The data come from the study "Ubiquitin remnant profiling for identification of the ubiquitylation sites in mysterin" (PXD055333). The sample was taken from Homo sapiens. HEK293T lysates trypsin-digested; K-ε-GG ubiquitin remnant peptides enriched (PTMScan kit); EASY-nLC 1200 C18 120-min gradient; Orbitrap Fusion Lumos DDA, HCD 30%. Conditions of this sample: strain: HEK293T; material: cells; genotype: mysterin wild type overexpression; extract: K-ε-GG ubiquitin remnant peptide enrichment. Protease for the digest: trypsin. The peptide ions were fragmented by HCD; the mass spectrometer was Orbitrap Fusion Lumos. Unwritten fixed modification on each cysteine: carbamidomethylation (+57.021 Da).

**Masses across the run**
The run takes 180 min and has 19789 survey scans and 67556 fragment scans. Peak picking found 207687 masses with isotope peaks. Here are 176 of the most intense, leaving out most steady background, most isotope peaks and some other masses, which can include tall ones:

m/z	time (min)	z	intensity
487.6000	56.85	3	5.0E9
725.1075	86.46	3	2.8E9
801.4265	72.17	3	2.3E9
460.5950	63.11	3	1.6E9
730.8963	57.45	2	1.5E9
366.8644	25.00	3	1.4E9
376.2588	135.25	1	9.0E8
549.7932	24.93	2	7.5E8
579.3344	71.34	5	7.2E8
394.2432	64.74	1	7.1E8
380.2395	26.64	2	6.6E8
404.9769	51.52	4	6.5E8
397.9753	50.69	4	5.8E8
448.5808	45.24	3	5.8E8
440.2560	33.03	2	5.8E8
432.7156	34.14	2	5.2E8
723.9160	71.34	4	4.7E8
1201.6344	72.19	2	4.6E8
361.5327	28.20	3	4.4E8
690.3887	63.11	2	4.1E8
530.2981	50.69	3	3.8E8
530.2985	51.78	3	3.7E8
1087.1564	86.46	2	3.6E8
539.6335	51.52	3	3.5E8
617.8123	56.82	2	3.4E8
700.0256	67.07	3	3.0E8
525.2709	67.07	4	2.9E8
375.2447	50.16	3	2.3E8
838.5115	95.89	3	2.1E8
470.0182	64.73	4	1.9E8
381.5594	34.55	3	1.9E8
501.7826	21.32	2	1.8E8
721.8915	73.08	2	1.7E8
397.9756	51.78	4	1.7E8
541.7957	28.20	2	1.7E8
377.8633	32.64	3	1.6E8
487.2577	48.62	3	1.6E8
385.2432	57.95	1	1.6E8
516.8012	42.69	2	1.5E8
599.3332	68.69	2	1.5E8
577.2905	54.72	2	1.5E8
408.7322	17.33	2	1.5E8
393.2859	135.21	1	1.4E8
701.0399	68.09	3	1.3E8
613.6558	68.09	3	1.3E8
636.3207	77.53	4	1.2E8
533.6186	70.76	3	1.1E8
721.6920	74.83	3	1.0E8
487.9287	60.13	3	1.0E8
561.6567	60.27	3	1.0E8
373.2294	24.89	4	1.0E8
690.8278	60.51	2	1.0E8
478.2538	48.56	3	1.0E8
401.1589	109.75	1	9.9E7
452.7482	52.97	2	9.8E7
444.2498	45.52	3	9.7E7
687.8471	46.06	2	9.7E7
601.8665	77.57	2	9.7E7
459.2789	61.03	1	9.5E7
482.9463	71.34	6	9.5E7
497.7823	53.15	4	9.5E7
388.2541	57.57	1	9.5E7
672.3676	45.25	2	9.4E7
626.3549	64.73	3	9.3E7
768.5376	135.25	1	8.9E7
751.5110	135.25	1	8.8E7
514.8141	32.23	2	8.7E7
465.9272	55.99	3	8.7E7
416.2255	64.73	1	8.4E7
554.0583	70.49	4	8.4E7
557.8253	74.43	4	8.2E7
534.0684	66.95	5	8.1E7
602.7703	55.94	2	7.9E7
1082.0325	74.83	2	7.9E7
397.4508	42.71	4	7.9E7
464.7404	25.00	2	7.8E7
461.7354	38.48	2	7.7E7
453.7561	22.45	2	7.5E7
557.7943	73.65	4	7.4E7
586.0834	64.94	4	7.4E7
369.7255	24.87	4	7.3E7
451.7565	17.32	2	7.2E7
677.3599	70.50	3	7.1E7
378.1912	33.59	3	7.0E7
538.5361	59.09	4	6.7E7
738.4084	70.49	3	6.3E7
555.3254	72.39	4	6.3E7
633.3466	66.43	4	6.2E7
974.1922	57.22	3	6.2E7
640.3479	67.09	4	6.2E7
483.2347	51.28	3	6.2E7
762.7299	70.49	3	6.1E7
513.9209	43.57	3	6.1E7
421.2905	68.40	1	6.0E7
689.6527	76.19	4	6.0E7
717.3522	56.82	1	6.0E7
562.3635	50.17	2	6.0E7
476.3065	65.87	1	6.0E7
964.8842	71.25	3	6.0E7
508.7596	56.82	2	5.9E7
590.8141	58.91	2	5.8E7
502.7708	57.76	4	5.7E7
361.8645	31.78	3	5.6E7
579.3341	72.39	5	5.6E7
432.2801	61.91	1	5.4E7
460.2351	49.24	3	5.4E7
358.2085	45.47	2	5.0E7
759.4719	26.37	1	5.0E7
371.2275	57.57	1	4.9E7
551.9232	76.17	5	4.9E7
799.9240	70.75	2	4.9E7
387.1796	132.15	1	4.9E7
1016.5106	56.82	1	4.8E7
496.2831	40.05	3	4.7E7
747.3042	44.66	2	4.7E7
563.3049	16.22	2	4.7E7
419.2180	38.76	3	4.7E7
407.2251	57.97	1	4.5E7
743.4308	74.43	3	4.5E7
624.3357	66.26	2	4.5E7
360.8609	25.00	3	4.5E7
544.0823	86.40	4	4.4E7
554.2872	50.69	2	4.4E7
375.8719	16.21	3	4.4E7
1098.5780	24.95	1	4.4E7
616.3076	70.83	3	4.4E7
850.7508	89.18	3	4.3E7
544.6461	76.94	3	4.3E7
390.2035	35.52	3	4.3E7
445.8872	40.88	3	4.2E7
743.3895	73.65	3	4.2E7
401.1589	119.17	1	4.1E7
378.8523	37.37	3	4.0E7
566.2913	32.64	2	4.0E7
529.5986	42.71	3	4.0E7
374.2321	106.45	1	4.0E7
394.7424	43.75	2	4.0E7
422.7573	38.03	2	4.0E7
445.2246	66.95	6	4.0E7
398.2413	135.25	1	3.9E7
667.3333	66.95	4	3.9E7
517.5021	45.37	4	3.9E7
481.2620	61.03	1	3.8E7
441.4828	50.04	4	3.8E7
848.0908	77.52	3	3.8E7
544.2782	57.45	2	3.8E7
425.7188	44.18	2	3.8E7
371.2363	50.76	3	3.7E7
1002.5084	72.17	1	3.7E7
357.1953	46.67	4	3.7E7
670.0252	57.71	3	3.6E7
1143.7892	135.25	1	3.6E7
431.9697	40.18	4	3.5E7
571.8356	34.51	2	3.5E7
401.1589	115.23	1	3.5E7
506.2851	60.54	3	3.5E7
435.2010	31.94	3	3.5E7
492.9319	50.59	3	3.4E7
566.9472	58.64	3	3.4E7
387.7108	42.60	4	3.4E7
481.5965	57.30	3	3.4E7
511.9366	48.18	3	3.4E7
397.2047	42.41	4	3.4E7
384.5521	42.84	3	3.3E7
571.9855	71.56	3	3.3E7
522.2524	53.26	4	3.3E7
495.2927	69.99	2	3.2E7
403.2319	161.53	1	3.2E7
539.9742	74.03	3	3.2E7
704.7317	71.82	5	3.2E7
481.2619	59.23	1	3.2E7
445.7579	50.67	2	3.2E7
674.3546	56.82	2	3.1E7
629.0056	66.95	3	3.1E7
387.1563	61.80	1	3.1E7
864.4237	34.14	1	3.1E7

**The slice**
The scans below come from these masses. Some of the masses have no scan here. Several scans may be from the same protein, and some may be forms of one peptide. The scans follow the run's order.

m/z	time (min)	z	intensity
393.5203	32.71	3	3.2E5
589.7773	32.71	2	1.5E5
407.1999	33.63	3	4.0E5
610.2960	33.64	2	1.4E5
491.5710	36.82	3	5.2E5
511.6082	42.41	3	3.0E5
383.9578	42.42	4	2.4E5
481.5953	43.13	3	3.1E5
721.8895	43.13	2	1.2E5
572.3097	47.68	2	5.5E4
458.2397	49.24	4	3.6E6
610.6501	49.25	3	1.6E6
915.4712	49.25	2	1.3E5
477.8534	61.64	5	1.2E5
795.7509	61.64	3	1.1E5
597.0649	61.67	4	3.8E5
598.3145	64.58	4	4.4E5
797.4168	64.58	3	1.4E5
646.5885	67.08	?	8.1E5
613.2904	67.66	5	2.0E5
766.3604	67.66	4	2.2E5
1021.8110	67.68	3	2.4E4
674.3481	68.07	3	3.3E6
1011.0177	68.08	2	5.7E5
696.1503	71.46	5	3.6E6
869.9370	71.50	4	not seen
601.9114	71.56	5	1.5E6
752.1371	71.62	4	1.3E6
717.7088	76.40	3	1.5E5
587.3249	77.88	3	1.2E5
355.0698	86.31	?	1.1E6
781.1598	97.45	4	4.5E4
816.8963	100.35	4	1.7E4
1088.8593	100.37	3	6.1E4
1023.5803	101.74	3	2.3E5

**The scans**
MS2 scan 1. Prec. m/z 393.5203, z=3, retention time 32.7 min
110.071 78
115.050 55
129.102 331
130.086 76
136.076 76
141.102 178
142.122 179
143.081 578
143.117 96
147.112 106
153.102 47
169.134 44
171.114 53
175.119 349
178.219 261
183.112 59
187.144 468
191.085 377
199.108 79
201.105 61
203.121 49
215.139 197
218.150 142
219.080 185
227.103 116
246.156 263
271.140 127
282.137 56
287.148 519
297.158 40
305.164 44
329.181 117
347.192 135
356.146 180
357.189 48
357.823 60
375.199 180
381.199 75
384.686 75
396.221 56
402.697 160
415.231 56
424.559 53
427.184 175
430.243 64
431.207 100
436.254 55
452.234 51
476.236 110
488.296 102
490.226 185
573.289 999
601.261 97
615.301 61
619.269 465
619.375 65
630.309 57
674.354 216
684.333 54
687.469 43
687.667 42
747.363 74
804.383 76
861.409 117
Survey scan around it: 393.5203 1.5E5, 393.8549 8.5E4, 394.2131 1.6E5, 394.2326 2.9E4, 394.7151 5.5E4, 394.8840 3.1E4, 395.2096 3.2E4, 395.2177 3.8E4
Marked peaks: 175.119 is y1; 191.085 is a2; 219.080 is b2; 246.156 is y2; 357.189 is y3-H2O; 375.199 is y3; 431.207 is y6++; 490.226 is y4; 601.261 is y5-H2O; 619.269 is y5; 861.409 is y6
Proposed peptide: SMVK(+114.04)EDEAR - 99%
Protein: ADP-ribosylation factor-binding protein GGA3 (GGA3, Q9NZ52)

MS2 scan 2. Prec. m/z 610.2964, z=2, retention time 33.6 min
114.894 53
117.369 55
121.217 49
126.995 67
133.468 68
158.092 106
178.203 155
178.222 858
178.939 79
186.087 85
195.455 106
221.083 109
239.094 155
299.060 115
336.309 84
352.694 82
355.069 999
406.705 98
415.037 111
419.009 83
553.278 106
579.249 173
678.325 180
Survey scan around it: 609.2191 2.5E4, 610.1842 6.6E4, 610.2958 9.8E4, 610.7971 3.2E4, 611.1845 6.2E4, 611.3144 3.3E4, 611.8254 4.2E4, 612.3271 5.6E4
Marked peaks: 158.092 is a2; 186.087 is b2; 553.278 is y10++; 579.249 is y5; 678.325 is y6
Proposed peptide: NAGGK(+114.04)VTMDGR - 90%
Protein: Protein phosphatase 1G (PPM1G, O15355)

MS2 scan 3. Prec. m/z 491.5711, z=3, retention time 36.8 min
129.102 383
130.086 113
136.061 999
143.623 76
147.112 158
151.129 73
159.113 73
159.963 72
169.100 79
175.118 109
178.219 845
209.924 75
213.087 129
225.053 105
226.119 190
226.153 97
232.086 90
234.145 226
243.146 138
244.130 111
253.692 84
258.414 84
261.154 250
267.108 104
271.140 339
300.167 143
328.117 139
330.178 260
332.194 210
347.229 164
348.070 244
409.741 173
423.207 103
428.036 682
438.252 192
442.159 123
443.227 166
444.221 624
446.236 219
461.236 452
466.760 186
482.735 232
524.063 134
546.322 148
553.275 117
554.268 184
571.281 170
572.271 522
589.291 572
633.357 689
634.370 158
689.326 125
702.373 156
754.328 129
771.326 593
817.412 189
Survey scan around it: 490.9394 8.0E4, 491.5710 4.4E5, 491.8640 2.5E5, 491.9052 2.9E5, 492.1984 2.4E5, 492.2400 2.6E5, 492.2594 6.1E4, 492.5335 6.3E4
Marked peaks: 129.102 is y1-H2O; 130.086 is y1-NH3; 147.112 is y1; 243.146 is y2-H2O; 244.130 is y2-NH3; 261.154 is y2; 271.140 is b4++; 330.178 is b2; 332.194 is y3; 442.159 is internal-NPDD; 443.227 is y4-H2O; 444.221 is b3; 461.236 is y4; 571.281 is y5-H2O; 572.271 is y10++; 589.291 is y5; 702.373 is y6; 771.326 is b6; 817.412 is y7
Proposed peptide: SK(+114.04)NPDDLQEANK - 99%
Protein: ADP-ribosylation factor-binding protein GGA3 (GGA3, Q9NZ52)

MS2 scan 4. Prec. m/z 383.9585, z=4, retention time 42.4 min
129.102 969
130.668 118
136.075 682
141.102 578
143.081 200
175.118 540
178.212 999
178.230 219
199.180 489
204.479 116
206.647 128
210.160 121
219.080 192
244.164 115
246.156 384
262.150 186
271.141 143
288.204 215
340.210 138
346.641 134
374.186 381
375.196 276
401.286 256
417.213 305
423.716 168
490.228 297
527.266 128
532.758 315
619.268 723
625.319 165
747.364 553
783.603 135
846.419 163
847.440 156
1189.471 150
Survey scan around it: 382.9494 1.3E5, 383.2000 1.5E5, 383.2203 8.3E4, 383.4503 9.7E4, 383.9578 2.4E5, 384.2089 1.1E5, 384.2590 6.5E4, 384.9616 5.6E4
Against scan 1, the neutral mass is about 354.27 Da heavier. The peaks in common include scan 1's y1, y2, y3, y4 and y5.
Marked peaks: 175.118 is y1; 199.180 is a2; 246.156 is y2; 374.186 is y6++; 375.196 is y3; 423.716 is y7++; 490.228 is y4; 532.758 is y9++; 619.268 is y5; 747.364 is y6; 846.419 is y7
Proposed peptide: LIK(+114.04)SMVKEDEAR - 99%
Protein: ADP-ribosylation factor-binding protein GGA3 (GGA3, Q9NZ52)

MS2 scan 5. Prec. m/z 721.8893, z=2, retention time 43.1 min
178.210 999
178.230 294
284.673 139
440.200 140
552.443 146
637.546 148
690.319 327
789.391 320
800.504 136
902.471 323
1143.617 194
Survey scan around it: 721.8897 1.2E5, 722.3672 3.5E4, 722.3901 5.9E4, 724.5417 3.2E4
Marked peaks: 690.319 is y7; 789.391 is y8; 902.471 is y9; 1143.617 is y11
Proposed peptide: GK(+114.04)QLIVANAGDSR - 90%
Protein: Protein phosphatase 1G (PPM1G, O15355)

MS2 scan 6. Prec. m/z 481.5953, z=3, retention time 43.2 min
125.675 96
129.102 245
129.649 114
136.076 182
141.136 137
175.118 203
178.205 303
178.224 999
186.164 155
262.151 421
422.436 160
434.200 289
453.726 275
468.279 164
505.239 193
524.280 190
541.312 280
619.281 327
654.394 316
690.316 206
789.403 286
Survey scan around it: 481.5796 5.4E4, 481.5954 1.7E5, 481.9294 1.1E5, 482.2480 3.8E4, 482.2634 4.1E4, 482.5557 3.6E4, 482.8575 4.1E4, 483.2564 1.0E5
Marked peaks: 175.118 is y1; 262.151 is y2; 434.200 is y4; 505.239 is y5; 524.280 is b4-NH3; 541.312 is b4; 619.281 is y6; 654.394 is b5; 690.316 is y7
Proposed peptide: GK(+114.04)QLIVANAGDSR - 99%
Protein: Protein phosphatase 1G (PPM1G, O15355)

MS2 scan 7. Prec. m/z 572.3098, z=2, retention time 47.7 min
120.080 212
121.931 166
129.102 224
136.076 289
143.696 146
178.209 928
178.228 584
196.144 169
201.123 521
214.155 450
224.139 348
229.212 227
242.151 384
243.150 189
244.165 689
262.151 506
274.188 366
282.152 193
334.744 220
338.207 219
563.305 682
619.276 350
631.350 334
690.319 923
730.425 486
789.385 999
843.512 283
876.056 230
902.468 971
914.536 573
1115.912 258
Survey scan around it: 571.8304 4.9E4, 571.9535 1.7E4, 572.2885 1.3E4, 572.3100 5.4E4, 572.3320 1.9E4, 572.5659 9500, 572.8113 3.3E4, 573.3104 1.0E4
Relative to scan 5, the neutral mass is about 299.16 Da lighter. The peaks in common include scan 5's y7, y8 and y9.
Marked peaks: 214.155 is a2; 224.139 is b2-H2O; 242.151 is b2; 262.151 is y2; 338.207 is b3-NH3; 563.305 is precursor-H2O++; 619.276 is y6; 690.319 is y7; 789.385 is y8; 902.468 is y9
Proposed peptide: QLIVANAGDSR - 99%
Protein: Protein phosphatase 1G (PPM1G, O15355)

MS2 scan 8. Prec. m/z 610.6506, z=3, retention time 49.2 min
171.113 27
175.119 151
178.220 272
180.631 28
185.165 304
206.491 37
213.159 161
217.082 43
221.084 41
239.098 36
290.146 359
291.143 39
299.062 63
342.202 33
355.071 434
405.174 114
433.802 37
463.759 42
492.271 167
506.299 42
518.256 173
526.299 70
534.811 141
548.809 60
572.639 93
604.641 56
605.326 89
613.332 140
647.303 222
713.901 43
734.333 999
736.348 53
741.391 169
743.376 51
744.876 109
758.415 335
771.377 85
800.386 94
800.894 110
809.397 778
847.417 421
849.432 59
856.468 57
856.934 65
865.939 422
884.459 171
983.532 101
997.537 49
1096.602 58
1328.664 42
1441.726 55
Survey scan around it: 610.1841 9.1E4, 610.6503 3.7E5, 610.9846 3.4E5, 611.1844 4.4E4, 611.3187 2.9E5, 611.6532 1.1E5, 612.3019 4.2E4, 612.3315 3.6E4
Marked peaks: 175.119 is y1; 185.165 is a2; 213.159 is b2; 217.082 is internal-SE; 290.146 is y2; 342.202 is b3; 405.174 is y3; 492.271 is b7++; 518.256 is y4; 548.809 is b8++; 604.641 is precursor-H2O+++; 613.332 is b5; 647.303 is y5; 734.333 is y6; 741.391 is b6; 744.876 is y11++; 800.386 is y12-H2O++; 800.894 is y12-H2O++ iso1; 809.397 is y12++; 847.417 is y7; 856.934 is y13-H2O++; 865.939 is y13++; 983.532 is b7; 1096.602 is b8
Proposed peptide: VLERDQK(+114.04)LSELDDR - 99%
Protein: Vesicle-associated membrane protein 2 (VAMP2, P63027) (or a close relative)

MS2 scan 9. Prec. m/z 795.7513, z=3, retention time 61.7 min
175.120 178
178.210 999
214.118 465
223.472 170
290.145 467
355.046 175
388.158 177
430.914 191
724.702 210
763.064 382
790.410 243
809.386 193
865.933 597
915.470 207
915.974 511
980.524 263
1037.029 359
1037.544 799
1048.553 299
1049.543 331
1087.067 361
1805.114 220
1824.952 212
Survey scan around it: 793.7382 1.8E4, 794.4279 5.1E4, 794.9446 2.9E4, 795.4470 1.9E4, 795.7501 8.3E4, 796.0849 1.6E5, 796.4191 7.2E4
Relative to scan 8, the neutral mass is about 555.30 Da heavier. Recurring here: scan 8's y1, y2, y12++ and y13++.
Marked peaks: 175.120 is y1; 214.118 is b2; 290.145 is y2; 809.386 is y12++; 865.933 is y13++; 915.470 is y14++; 1037.029 is y16++; 1048.553 is b17++
Proposed peptide: VNVDKVLERDQK(+114.04)LSELDDR - 90%
Protein: Vesicle-associated membrane protein 2 (VAMP2, P63027) (or a close relative)

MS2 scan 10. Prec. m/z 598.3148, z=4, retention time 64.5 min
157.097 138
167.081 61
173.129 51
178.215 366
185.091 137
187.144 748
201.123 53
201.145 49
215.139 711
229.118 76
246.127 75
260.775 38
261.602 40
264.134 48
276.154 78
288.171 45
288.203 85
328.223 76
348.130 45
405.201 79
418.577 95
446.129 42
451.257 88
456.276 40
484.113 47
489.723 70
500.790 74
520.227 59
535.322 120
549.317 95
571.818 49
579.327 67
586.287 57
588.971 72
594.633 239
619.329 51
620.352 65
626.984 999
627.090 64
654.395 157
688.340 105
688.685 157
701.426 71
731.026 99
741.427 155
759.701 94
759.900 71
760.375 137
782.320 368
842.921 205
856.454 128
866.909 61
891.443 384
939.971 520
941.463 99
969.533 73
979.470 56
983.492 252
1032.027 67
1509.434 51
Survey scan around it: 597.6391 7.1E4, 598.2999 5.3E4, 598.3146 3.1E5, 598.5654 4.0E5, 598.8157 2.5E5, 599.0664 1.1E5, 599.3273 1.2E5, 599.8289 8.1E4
Marked peaks: 157.097 is internal-PS-CO; 167.081 is internal-PS-H2O; 185.091 is internal-PS; 187.144 is a2; 215.139 is b2; 276.154 is y2; 328.223 is b3; 405.201 is y3; 489.723 is y8++; 520.227 is y4; 594.633 is y14+++; 626.984 is y15+++; 688.340 is y17+++; 782.320 is y6; 842.921 is y13++; 891.443 is y14++; 939.971 is y15++; 983.492 is y16++; 1032.027 is y17++
Proposed peptide: TLIPSPPPRPK(+114.04)NPVFDDEEK - 99%
Protein: ADP-ribosylation factor-binding protein GGA3 (GGA3, Q9NZ52)

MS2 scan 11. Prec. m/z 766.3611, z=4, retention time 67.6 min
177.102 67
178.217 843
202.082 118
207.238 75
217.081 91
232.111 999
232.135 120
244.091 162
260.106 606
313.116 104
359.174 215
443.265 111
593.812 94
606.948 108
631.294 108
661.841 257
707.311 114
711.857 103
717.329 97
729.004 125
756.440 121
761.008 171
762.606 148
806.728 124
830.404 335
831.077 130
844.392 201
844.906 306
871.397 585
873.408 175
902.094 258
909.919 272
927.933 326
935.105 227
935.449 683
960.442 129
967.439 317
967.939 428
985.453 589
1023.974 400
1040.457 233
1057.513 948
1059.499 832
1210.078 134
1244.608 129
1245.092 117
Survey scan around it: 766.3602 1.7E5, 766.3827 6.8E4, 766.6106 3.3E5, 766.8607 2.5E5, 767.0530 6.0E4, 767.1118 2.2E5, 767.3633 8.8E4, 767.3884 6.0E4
Marked peaks: 217.081 is internal-SE; 232.111 is a2; 260.106 is b2; 359.174 is b3; 606.948 is y15+++; 661.841 is y11++; 844.392 is y14++; 902.094 is y23+++; 909.919 is y15++; 935.105 is y24+++; 967.439 is y16++; 967.939 is y16++ iso1; 1023.974 is y17++; 1057.513 is y9; 1059.499 is y18++; 1244.608 is b11
Proposed peptide: CVVSEAGK(+114.04)ALDMSYDHKPEDEVELAR - 90%
Protein: Protein phosphatase 1G (PPM1G, O15355)

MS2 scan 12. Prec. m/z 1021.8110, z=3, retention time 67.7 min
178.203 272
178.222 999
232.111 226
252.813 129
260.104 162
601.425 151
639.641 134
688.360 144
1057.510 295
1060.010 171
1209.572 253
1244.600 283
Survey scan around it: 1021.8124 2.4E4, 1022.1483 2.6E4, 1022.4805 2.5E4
Marked peaks: 232.111 is a2; 260.104 is b2; 1057.510 is y9; 1244.600 is y21++
Proposed peptide: CVVSEAGKALDMSYDHK(+114.04)PEDEVELAR selected as M+1 - 40% / CVVSEAGK(+114.04)ALDMSYDHKPEDEVELAR selected as M+1 - 20%
Same sequence; the site is what is uncertain.
Protein: Protein phosphatase 1G (PPM1G, O15355), if the peptide is right

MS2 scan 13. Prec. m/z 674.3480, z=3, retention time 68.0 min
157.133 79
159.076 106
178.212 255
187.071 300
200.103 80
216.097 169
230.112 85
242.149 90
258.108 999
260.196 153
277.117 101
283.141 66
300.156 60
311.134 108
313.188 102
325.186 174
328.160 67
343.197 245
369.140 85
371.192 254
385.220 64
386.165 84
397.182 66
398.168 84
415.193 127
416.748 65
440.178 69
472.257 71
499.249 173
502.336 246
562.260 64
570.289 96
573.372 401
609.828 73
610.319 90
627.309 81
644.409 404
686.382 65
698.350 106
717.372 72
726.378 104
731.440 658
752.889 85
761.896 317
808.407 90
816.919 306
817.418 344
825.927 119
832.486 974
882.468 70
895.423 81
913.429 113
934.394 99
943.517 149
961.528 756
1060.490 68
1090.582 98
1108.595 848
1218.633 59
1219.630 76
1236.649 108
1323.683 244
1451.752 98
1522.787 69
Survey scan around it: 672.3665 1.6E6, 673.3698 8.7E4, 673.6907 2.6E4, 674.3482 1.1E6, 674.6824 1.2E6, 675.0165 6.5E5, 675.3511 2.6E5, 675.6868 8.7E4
Marked peaks: 159.076 is a2; 187.071 is b2; 200.103 is internal-QA; 216.097 is internal-SQ; 230.112 is a3; 242.149 is internal-LQ; 258.108 is b3; 260.196 is y2; 277.117 is internal-FE; 300.156 is internal-DAL; 313.188 is internal-ALQ; 328.160 is internal-QAGA; 343.197 is a4; 371.192 is b4; 385.220 is internal-AAK(+114.04); 416.748 is y7++; 472.257 is y8-H2O++; 499.249 is b5; 502.336 is y3; 570.289 is b6; 573.372 is y4; 609.828 is y10-H2O++; 610.319 is y10-NH3++; 627.309 is b7; 644.409 is y5; 698.350 is b8; 717.372 is y13-H2O++; 726.378 is y13++; 731.440 is y6; 752.889 is y14-H2O++; 761.896 is y14++; 816.919 is y15-H2O++; 817.418 is y15-NH3++; 825.927 is y15++; 832.486 is y7; 882.468 is y16++; 895.423 is b10-H2O; 913.429 is b10; 943.517 is y8-H2O; 961.528 is y8; 1090.582 is y9-H2O; 1108.595 is y9; 1218.633 is y10-H2O; 1219.630 is y10-NH3; 1236.649 is y10; 1323.683 is y11; 1451.752 is y13; 1522.787 is y14
Proposed peptide: ADALQAGASQFETSAAK(+114.04)LK - 99%
Protein: Vesicle-associated membrane protein 2 (VAMP2, P63027) (or a close relative)

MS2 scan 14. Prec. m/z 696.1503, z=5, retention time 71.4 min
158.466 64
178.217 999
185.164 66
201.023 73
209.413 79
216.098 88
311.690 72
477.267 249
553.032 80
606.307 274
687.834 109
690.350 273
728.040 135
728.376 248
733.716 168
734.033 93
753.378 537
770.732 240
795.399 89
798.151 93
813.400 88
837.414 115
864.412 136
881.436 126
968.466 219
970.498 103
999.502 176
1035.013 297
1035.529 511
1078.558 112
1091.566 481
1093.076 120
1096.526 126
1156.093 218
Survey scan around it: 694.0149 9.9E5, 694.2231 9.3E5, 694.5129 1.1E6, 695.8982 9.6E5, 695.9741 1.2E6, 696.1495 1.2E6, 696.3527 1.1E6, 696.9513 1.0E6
Marked peaks: 185.164 is a2; 216.098 is internal-SQ; 477.267 is y5; 606.307 is y6; 690.350 is b17+++; 728.040 is b18+++; 728.376 is b18+++ iso1; 753.378 is y7; 770.732 is b19+++; 813.400 is b21+++; 864.412 is y8-NH3; 881.436 is y8; 968.466 is y9; 999.502 is b16++; 1035.013 is b17++; 1091.566 is b18++; 1096.526 is y11
Proposed peptide: VLERDQK(+114.04)LSELDDRADALQAGASQFETSAAK - 90%
Protein: Vesicle-associated membrane protein 2 (VAMP2, P63027) (or a close relative)

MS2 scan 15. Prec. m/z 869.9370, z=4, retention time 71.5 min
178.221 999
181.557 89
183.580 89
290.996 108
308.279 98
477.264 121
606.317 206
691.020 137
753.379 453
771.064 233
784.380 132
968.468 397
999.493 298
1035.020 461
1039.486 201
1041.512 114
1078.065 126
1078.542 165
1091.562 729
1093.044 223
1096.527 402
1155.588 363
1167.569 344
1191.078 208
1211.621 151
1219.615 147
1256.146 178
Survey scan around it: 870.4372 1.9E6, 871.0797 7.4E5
Same neutral mass as scan 14, at another charge and at about the same time. The peaks in common include scan 14's b16++, b17++, b18++, y5, y6, y7, y9 and y11.
Marked peaks: 477.264 is y5; 606.317 is y6; 753.379 is y7; 968.468 is y9; 999.493 is b16++; 1035.020 is b17++; 1091.562 is b18++; 1096.527 is y11; 1155.588 is b19++; 1167.569 is y12; 1191.078 is y23++; 1219.615 is b21++
Proposed peptide: VLERDQK(+114.04)LSELDDRADALQAGASQFETSAAK - 90%
Protein: Vesicle-associated membrane protein 2 (VAMP2, P63027) (or a close relative)

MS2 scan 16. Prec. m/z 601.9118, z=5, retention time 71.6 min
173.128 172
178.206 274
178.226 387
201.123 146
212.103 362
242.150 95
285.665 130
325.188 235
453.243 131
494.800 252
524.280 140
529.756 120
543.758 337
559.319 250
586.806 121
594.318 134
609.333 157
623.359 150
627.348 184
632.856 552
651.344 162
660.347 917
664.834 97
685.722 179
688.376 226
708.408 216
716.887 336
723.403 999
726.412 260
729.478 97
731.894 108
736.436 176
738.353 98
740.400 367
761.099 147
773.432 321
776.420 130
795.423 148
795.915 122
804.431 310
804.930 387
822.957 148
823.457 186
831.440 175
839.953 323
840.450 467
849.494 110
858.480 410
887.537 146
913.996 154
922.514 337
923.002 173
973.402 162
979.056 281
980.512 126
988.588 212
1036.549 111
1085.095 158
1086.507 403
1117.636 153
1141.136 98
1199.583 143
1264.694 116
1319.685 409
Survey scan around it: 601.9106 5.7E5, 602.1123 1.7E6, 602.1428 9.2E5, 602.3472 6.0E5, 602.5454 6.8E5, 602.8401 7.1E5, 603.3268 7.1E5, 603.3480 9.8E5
Marked peaks: 173.128 is a2; 201.123 is b2; 494.800 is y8++; 543.758 is b10++; 559.319 is y9++; 632.856 is y10++; 688.376 is y11-NH3++; 729.478 is y5; 731.894 is y12-NH3++; 740.400 is y12++; 795.423 is y14-H2O++; 795.915 is y14-NH3++; 804.431 is y14++; 804.930 is y14++ iso1; 831.440 is y15-NH3++; 839.953 is y15++; 840.450 is y15++ iso1; 887.537 is y7; 988.588 is y8; 1086.507 is b10; 1117.636 is y9; 1199.583 is b11; 1264.694 is y10
Proposed peptide: LSELDDRADALQAGASQFETSAAK(+114.04)LKR - 45% / LSELDDRADALQAGASQFETSAAKLK(+114.04)R - 45%
Same sequence; the site is what is uncertain.
Protein: Vesicle-associated membrane protein 2 (VAMP2, P63027) (or a close relative)

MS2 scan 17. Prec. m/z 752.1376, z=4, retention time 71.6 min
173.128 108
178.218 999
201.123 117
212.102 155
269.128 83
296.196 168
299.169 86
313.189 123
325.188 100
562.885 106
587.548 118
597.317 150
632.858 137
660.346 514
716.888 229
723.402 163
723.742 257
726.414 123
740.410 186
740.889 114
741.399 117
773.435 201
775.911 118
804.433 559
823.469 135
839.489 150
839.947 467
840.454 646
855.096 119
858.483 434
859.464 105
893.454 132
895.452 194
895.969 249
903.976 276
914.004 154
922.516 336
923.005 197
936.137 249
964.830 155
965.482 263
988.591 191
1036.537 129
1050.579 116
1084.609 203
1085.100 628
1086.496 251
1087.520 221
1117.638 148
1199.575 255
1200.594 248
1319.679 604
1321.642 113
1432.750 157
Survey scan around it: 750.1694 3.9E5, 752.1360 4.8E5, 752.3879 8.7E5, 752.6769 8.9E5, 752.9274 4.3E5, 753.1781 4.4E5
Marked peaks: 173.128 is a2; 201.123 is b2; 313.189 is internal-ALQ; 632.858 is y10++; 740.410 is y12++; 775.911 is y13++; 804.433 is y14++; 839.947 is y15++; 840.454 is y15++ iso1; 855.096 is y23+++; 895.452 is y16-NH3++; 903.976 is y16++; 964.830 is y26+++; 988.591 is y8; 1086.496 is b10; 1117.638 is y9; 1199.575 is b11
Proposed peptide: LSELDDRADALQAGASQFETSAAKLK(+114.04)R - 50% / LSELDDRADALQAGASQFETSAAK(+114.04)LKR - 40%
Same sequence; the site is what is uncertain.
Protein: Vesicle-associated membrane protein 2 (VAMP2, P63027) (or a close relative)

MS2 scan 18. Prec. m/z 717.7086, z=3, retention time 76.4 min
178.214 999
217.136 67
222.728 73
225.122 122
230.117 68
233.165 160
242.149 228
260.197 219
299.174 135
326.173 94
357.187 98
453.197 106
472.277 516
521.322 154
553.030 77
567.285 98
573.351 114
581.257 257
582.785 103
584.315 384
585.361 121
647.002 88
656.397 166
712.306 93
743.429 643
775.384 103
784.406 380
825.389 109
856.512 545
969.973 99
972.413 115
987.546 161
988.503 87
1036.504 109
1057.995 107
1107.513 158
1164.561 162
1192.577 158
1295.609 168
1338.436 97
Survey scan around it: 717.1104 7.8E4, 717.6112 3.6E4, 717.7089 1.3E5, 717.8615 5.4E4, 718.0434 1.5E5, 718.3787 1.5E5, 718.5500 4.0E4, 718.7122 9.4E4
Marked peaks: 260.197 is y2; 326.173 is internal-LPD; 357.187 is b2; 453.197 is internal-PPEE; 472.277 is y4; 567.285 is b4-NH3; 581.257 is internal-PPEEQ; 582.785 is b9++; 584.315 is b4; 585.361 is y5; 656.397 is y6; 743.429 is y7; 784.406 is y14++; 856.512 is y8; 987.546 is y9; 1036.504 is b8; 1164.561 is b9; 1295.609 is b10
Proposed peptide: NK(+114.04)NLPPEEQMISALPDIK - 99%
Protein: Protein phosphatase 1G (PPM1G, O15355)

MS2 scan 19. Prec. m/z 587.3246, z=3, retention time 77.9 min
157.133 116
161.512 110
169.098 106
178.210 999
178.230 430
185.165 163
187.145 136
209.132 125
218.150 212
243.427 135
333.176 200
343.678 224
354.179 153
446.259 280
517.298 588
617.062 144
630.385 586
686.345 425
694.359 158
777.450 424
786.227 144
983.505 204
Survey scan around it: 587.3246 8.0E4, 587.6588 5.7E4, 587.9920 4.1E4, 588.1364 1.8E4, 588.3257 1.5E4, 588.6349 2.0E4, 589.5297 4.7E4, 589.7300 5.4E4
Marked peaks: 218.150 is y2; 333.176 is y3; 446.259 is y4; 517.298 is y5; 630.385 is y6; 777.450 is y7; 983.505 is b8
Proposed peptide: LQK(+114.04)ALEDAFLAIDAK - 90%
Protein: Protein phosphatase 1G (PPM1G, O15355)

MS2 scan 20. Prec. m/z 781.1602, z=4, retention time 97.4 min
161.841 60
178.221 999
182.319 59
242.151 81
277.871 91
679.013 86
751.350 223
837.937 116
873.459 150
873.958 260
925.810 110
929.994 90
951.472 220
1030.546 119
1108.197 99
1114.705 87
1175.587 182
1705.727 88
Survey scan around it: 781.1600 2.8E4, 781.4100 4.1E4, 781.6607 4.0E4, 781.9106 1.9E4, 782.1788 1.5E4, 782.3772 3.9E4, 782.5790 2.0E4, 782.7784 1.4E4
Marked peaks: 751.350 is y6; 837.937 is b13++; 873.459 is b14++; 873.958 is b14++ iso1; 929.994 is b15++; 951.472 is y8
Proposed peptide: LLAHK(+114.04)IQSPQEWEALQALTVLEACMK - 60%
Protein: ADP-ribosylation factor-binding protein GGA3 (GGA3, Q9NZ52), if the peptide is right

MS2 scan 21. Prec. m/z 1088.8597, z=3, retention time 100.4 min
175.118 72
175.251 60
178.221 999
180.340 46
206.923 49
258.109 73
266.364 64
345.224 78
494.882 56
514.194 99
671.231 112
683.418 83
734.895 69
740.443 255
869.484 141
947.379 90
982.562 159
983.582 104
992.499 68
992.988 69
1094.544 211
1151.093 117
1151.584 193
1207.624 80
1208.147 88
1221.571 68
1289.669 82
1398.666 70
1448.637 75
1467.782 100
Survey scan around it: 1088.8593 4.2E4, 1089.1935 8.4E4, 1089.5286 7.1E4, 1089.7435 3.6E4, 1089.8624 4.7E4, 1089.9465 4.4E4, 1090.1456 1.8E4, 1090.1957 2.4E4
Marked peaks: 175.118 is y1; 258.109 is b2; 345.224 is y3; 671.231 is b5-NH3; 683.418 is y6; 740.443 is y7; 869.484 is y8; 947.379 is b7-NH3; 982.562 is y9; 992.499 is y16++; 1094.544 is y18++; 1151.093 is y19++; 1207.624 is y20++; 1467.782 is y12
Proposed peptide: QEDWEYIIGFCDQINK(+114.04)ELEGPQIAVR - 90%
Protein: ADP-ribosylation factor-binding protein GGA3 (GGA3, Q9NZ52)

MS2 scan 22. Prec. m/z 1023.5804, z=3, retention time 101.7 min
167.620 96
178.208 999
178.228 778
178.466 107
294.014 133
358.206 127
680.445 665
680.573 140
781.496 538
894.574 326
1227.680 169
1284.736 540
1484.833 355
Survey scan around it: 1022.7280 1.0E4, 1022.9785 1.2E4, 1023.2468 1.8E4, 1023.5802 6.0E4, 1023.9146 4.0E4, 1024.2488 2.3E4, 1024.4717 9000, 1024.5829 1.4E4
Marked peaks: no assignments
Proposed peptide: unknown

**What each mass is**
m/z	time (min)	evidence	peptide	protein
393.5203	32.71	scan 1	SMVK(+114.04)EDEAR	GGA3
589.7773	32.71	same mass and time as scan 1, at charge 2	SMVK(+114.04)EDEAR	GGA3
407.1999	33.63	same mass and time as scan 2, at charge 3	NAGGK(+114.04)VTMDGR	PPM1G
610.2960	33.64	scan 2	NAGGK(+114.04)VTMDGR	PPM1G
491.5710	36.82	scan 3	SK(+114.04)NPDDLQEANK	GGA3
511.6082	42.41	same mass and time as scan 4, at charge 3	LIK(+114.04)SMVKEDEAR	GGA3
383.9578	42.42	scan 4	LIK(+114.04)SMVKEDEAR	GGA3
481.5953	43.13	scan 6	GK(+114.04)QLIVANAGDSR	PPM1G
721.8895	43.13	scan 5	GK(+114.04)QLIVANAGDSR	PPM1G
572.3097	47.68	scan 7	QLIVANAGDSR	PPM1G
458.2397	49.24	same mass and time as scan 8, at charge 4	VLERDQK(+114.04)LSELDDR	VAMP2 (or a close relative)
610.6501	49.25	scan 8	VLERDQK(+114.04)LSELDDR	VAMP2 (or a close relative)
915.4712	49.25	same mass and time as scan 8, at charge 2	VLERDQK(+114.04)LSELDDR	VAMP2 (or a close relative)
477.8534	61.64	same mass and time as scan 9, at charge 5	VNVDKVLERDQK(+114.04)LSELDDR	VAMP2 (or a close relative)
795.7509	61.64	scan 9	VNVDKVLERDQK(+114.04)LSELDDR	VAMP2 (or a close relative)
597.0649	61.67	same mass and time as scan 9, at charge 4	VNVDKVLERDQK(+114.04)LSELDDR	VAMP2 (or a close relative)
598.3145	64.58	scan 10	TLIPSPPPRPK(+114.04)NPVFDDEEK	GGA3
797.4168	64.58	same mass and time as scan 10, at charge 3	TLIPSPPPRPK(+114.04)NPVFDDEEK	GGA3
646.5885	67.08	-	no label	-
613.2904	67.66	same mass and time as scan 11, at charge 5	CVVSEAGK(+114.04)ALDMSYDHKPEDEVELAR	PPM1G
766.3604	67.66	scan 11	CVVSEAGK(+114.04)ALDMSYDHKPEDEVELAR	PPM1G
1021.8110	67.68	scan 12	CVVSEAGKALDMSYDHK(+114.04)PEDEVELAR selected as M+1 (only a guess)	PPM1G, if the peptide is right
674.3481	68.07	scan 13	ADALQAGASQFETSAAK(+114.04)LK	VAMP2 (or a close relative)
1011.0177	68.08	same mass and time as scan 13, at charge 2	ADALQAGASQFETSAAK(+114.04)LK	VAMP2 (or a close relative)
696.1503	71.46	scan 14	VLERDQK(+114.04)LSELDDRADALQAGASQFETSAAK	VAMP2 (or a close relative)
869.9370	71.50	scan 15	VLERDQK(+114.04)LSELDDRADALQAGASQFETSAAK	VAMP2 (or a close relative)
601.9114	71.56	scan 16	LSELDDRADALQAGASQFETSAAK(+114.04)LKR (site uncertain)	VAMP2 (or a close relative)
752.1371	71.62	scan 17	LSELDDRADALQAGASQFETSAAKLK(+114.04)R (site uncertain)	VAMP2 (or a close relative)
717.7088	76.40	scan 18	NK(+114.04)NLPPEEQMISALPDIK	PPM1G
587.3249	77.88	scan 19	LQK(+114.04)ALEDAFLAIDAK	PPM1G
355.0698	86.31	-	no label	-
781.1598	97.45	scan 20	LLAHK(+114.04)IQSPQEWEALQALTVLEACMK (uncertain)	GGA3, if the peptide is right
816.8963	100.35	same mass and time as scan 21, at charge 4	QEDWEYIIGFCDQINK(+114.04)ELEGPQIAVR	GGA3
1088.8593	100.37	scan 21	QEDWEYIIGFCDQINK(+114.04)ELEGPQIAVR	GGA3
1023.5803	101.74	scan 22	no label	-

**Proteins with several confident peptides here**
- Scans 1, 3, 4, 10 and 21: 5 peptides of ADP-ribosylation factor-binding protein GGA3 (GGA3, Q9NZ52). These scans cover residues 23-48, 155-174 and 184-207 of its 723 residues. Scan 20 may belong here too.
- Scans 2, 5, 6, 7, 11, 18 and 19: 6 peptides of Protein phosphatase 1G (PPM1G, O15355). These scans cover residues 90-104, 338-376, 379-389 and 408-425 of its 546 residues. Scan 12 may belong here too.
- Scans 8, 9, 13, 14, 15, 16 and 17: 5 peptides of Vesicle-associated membrane protein 2 (VAMP2, P63027). These scans cover residues 48-86 of its 116 residues. Each could also come from a close relative.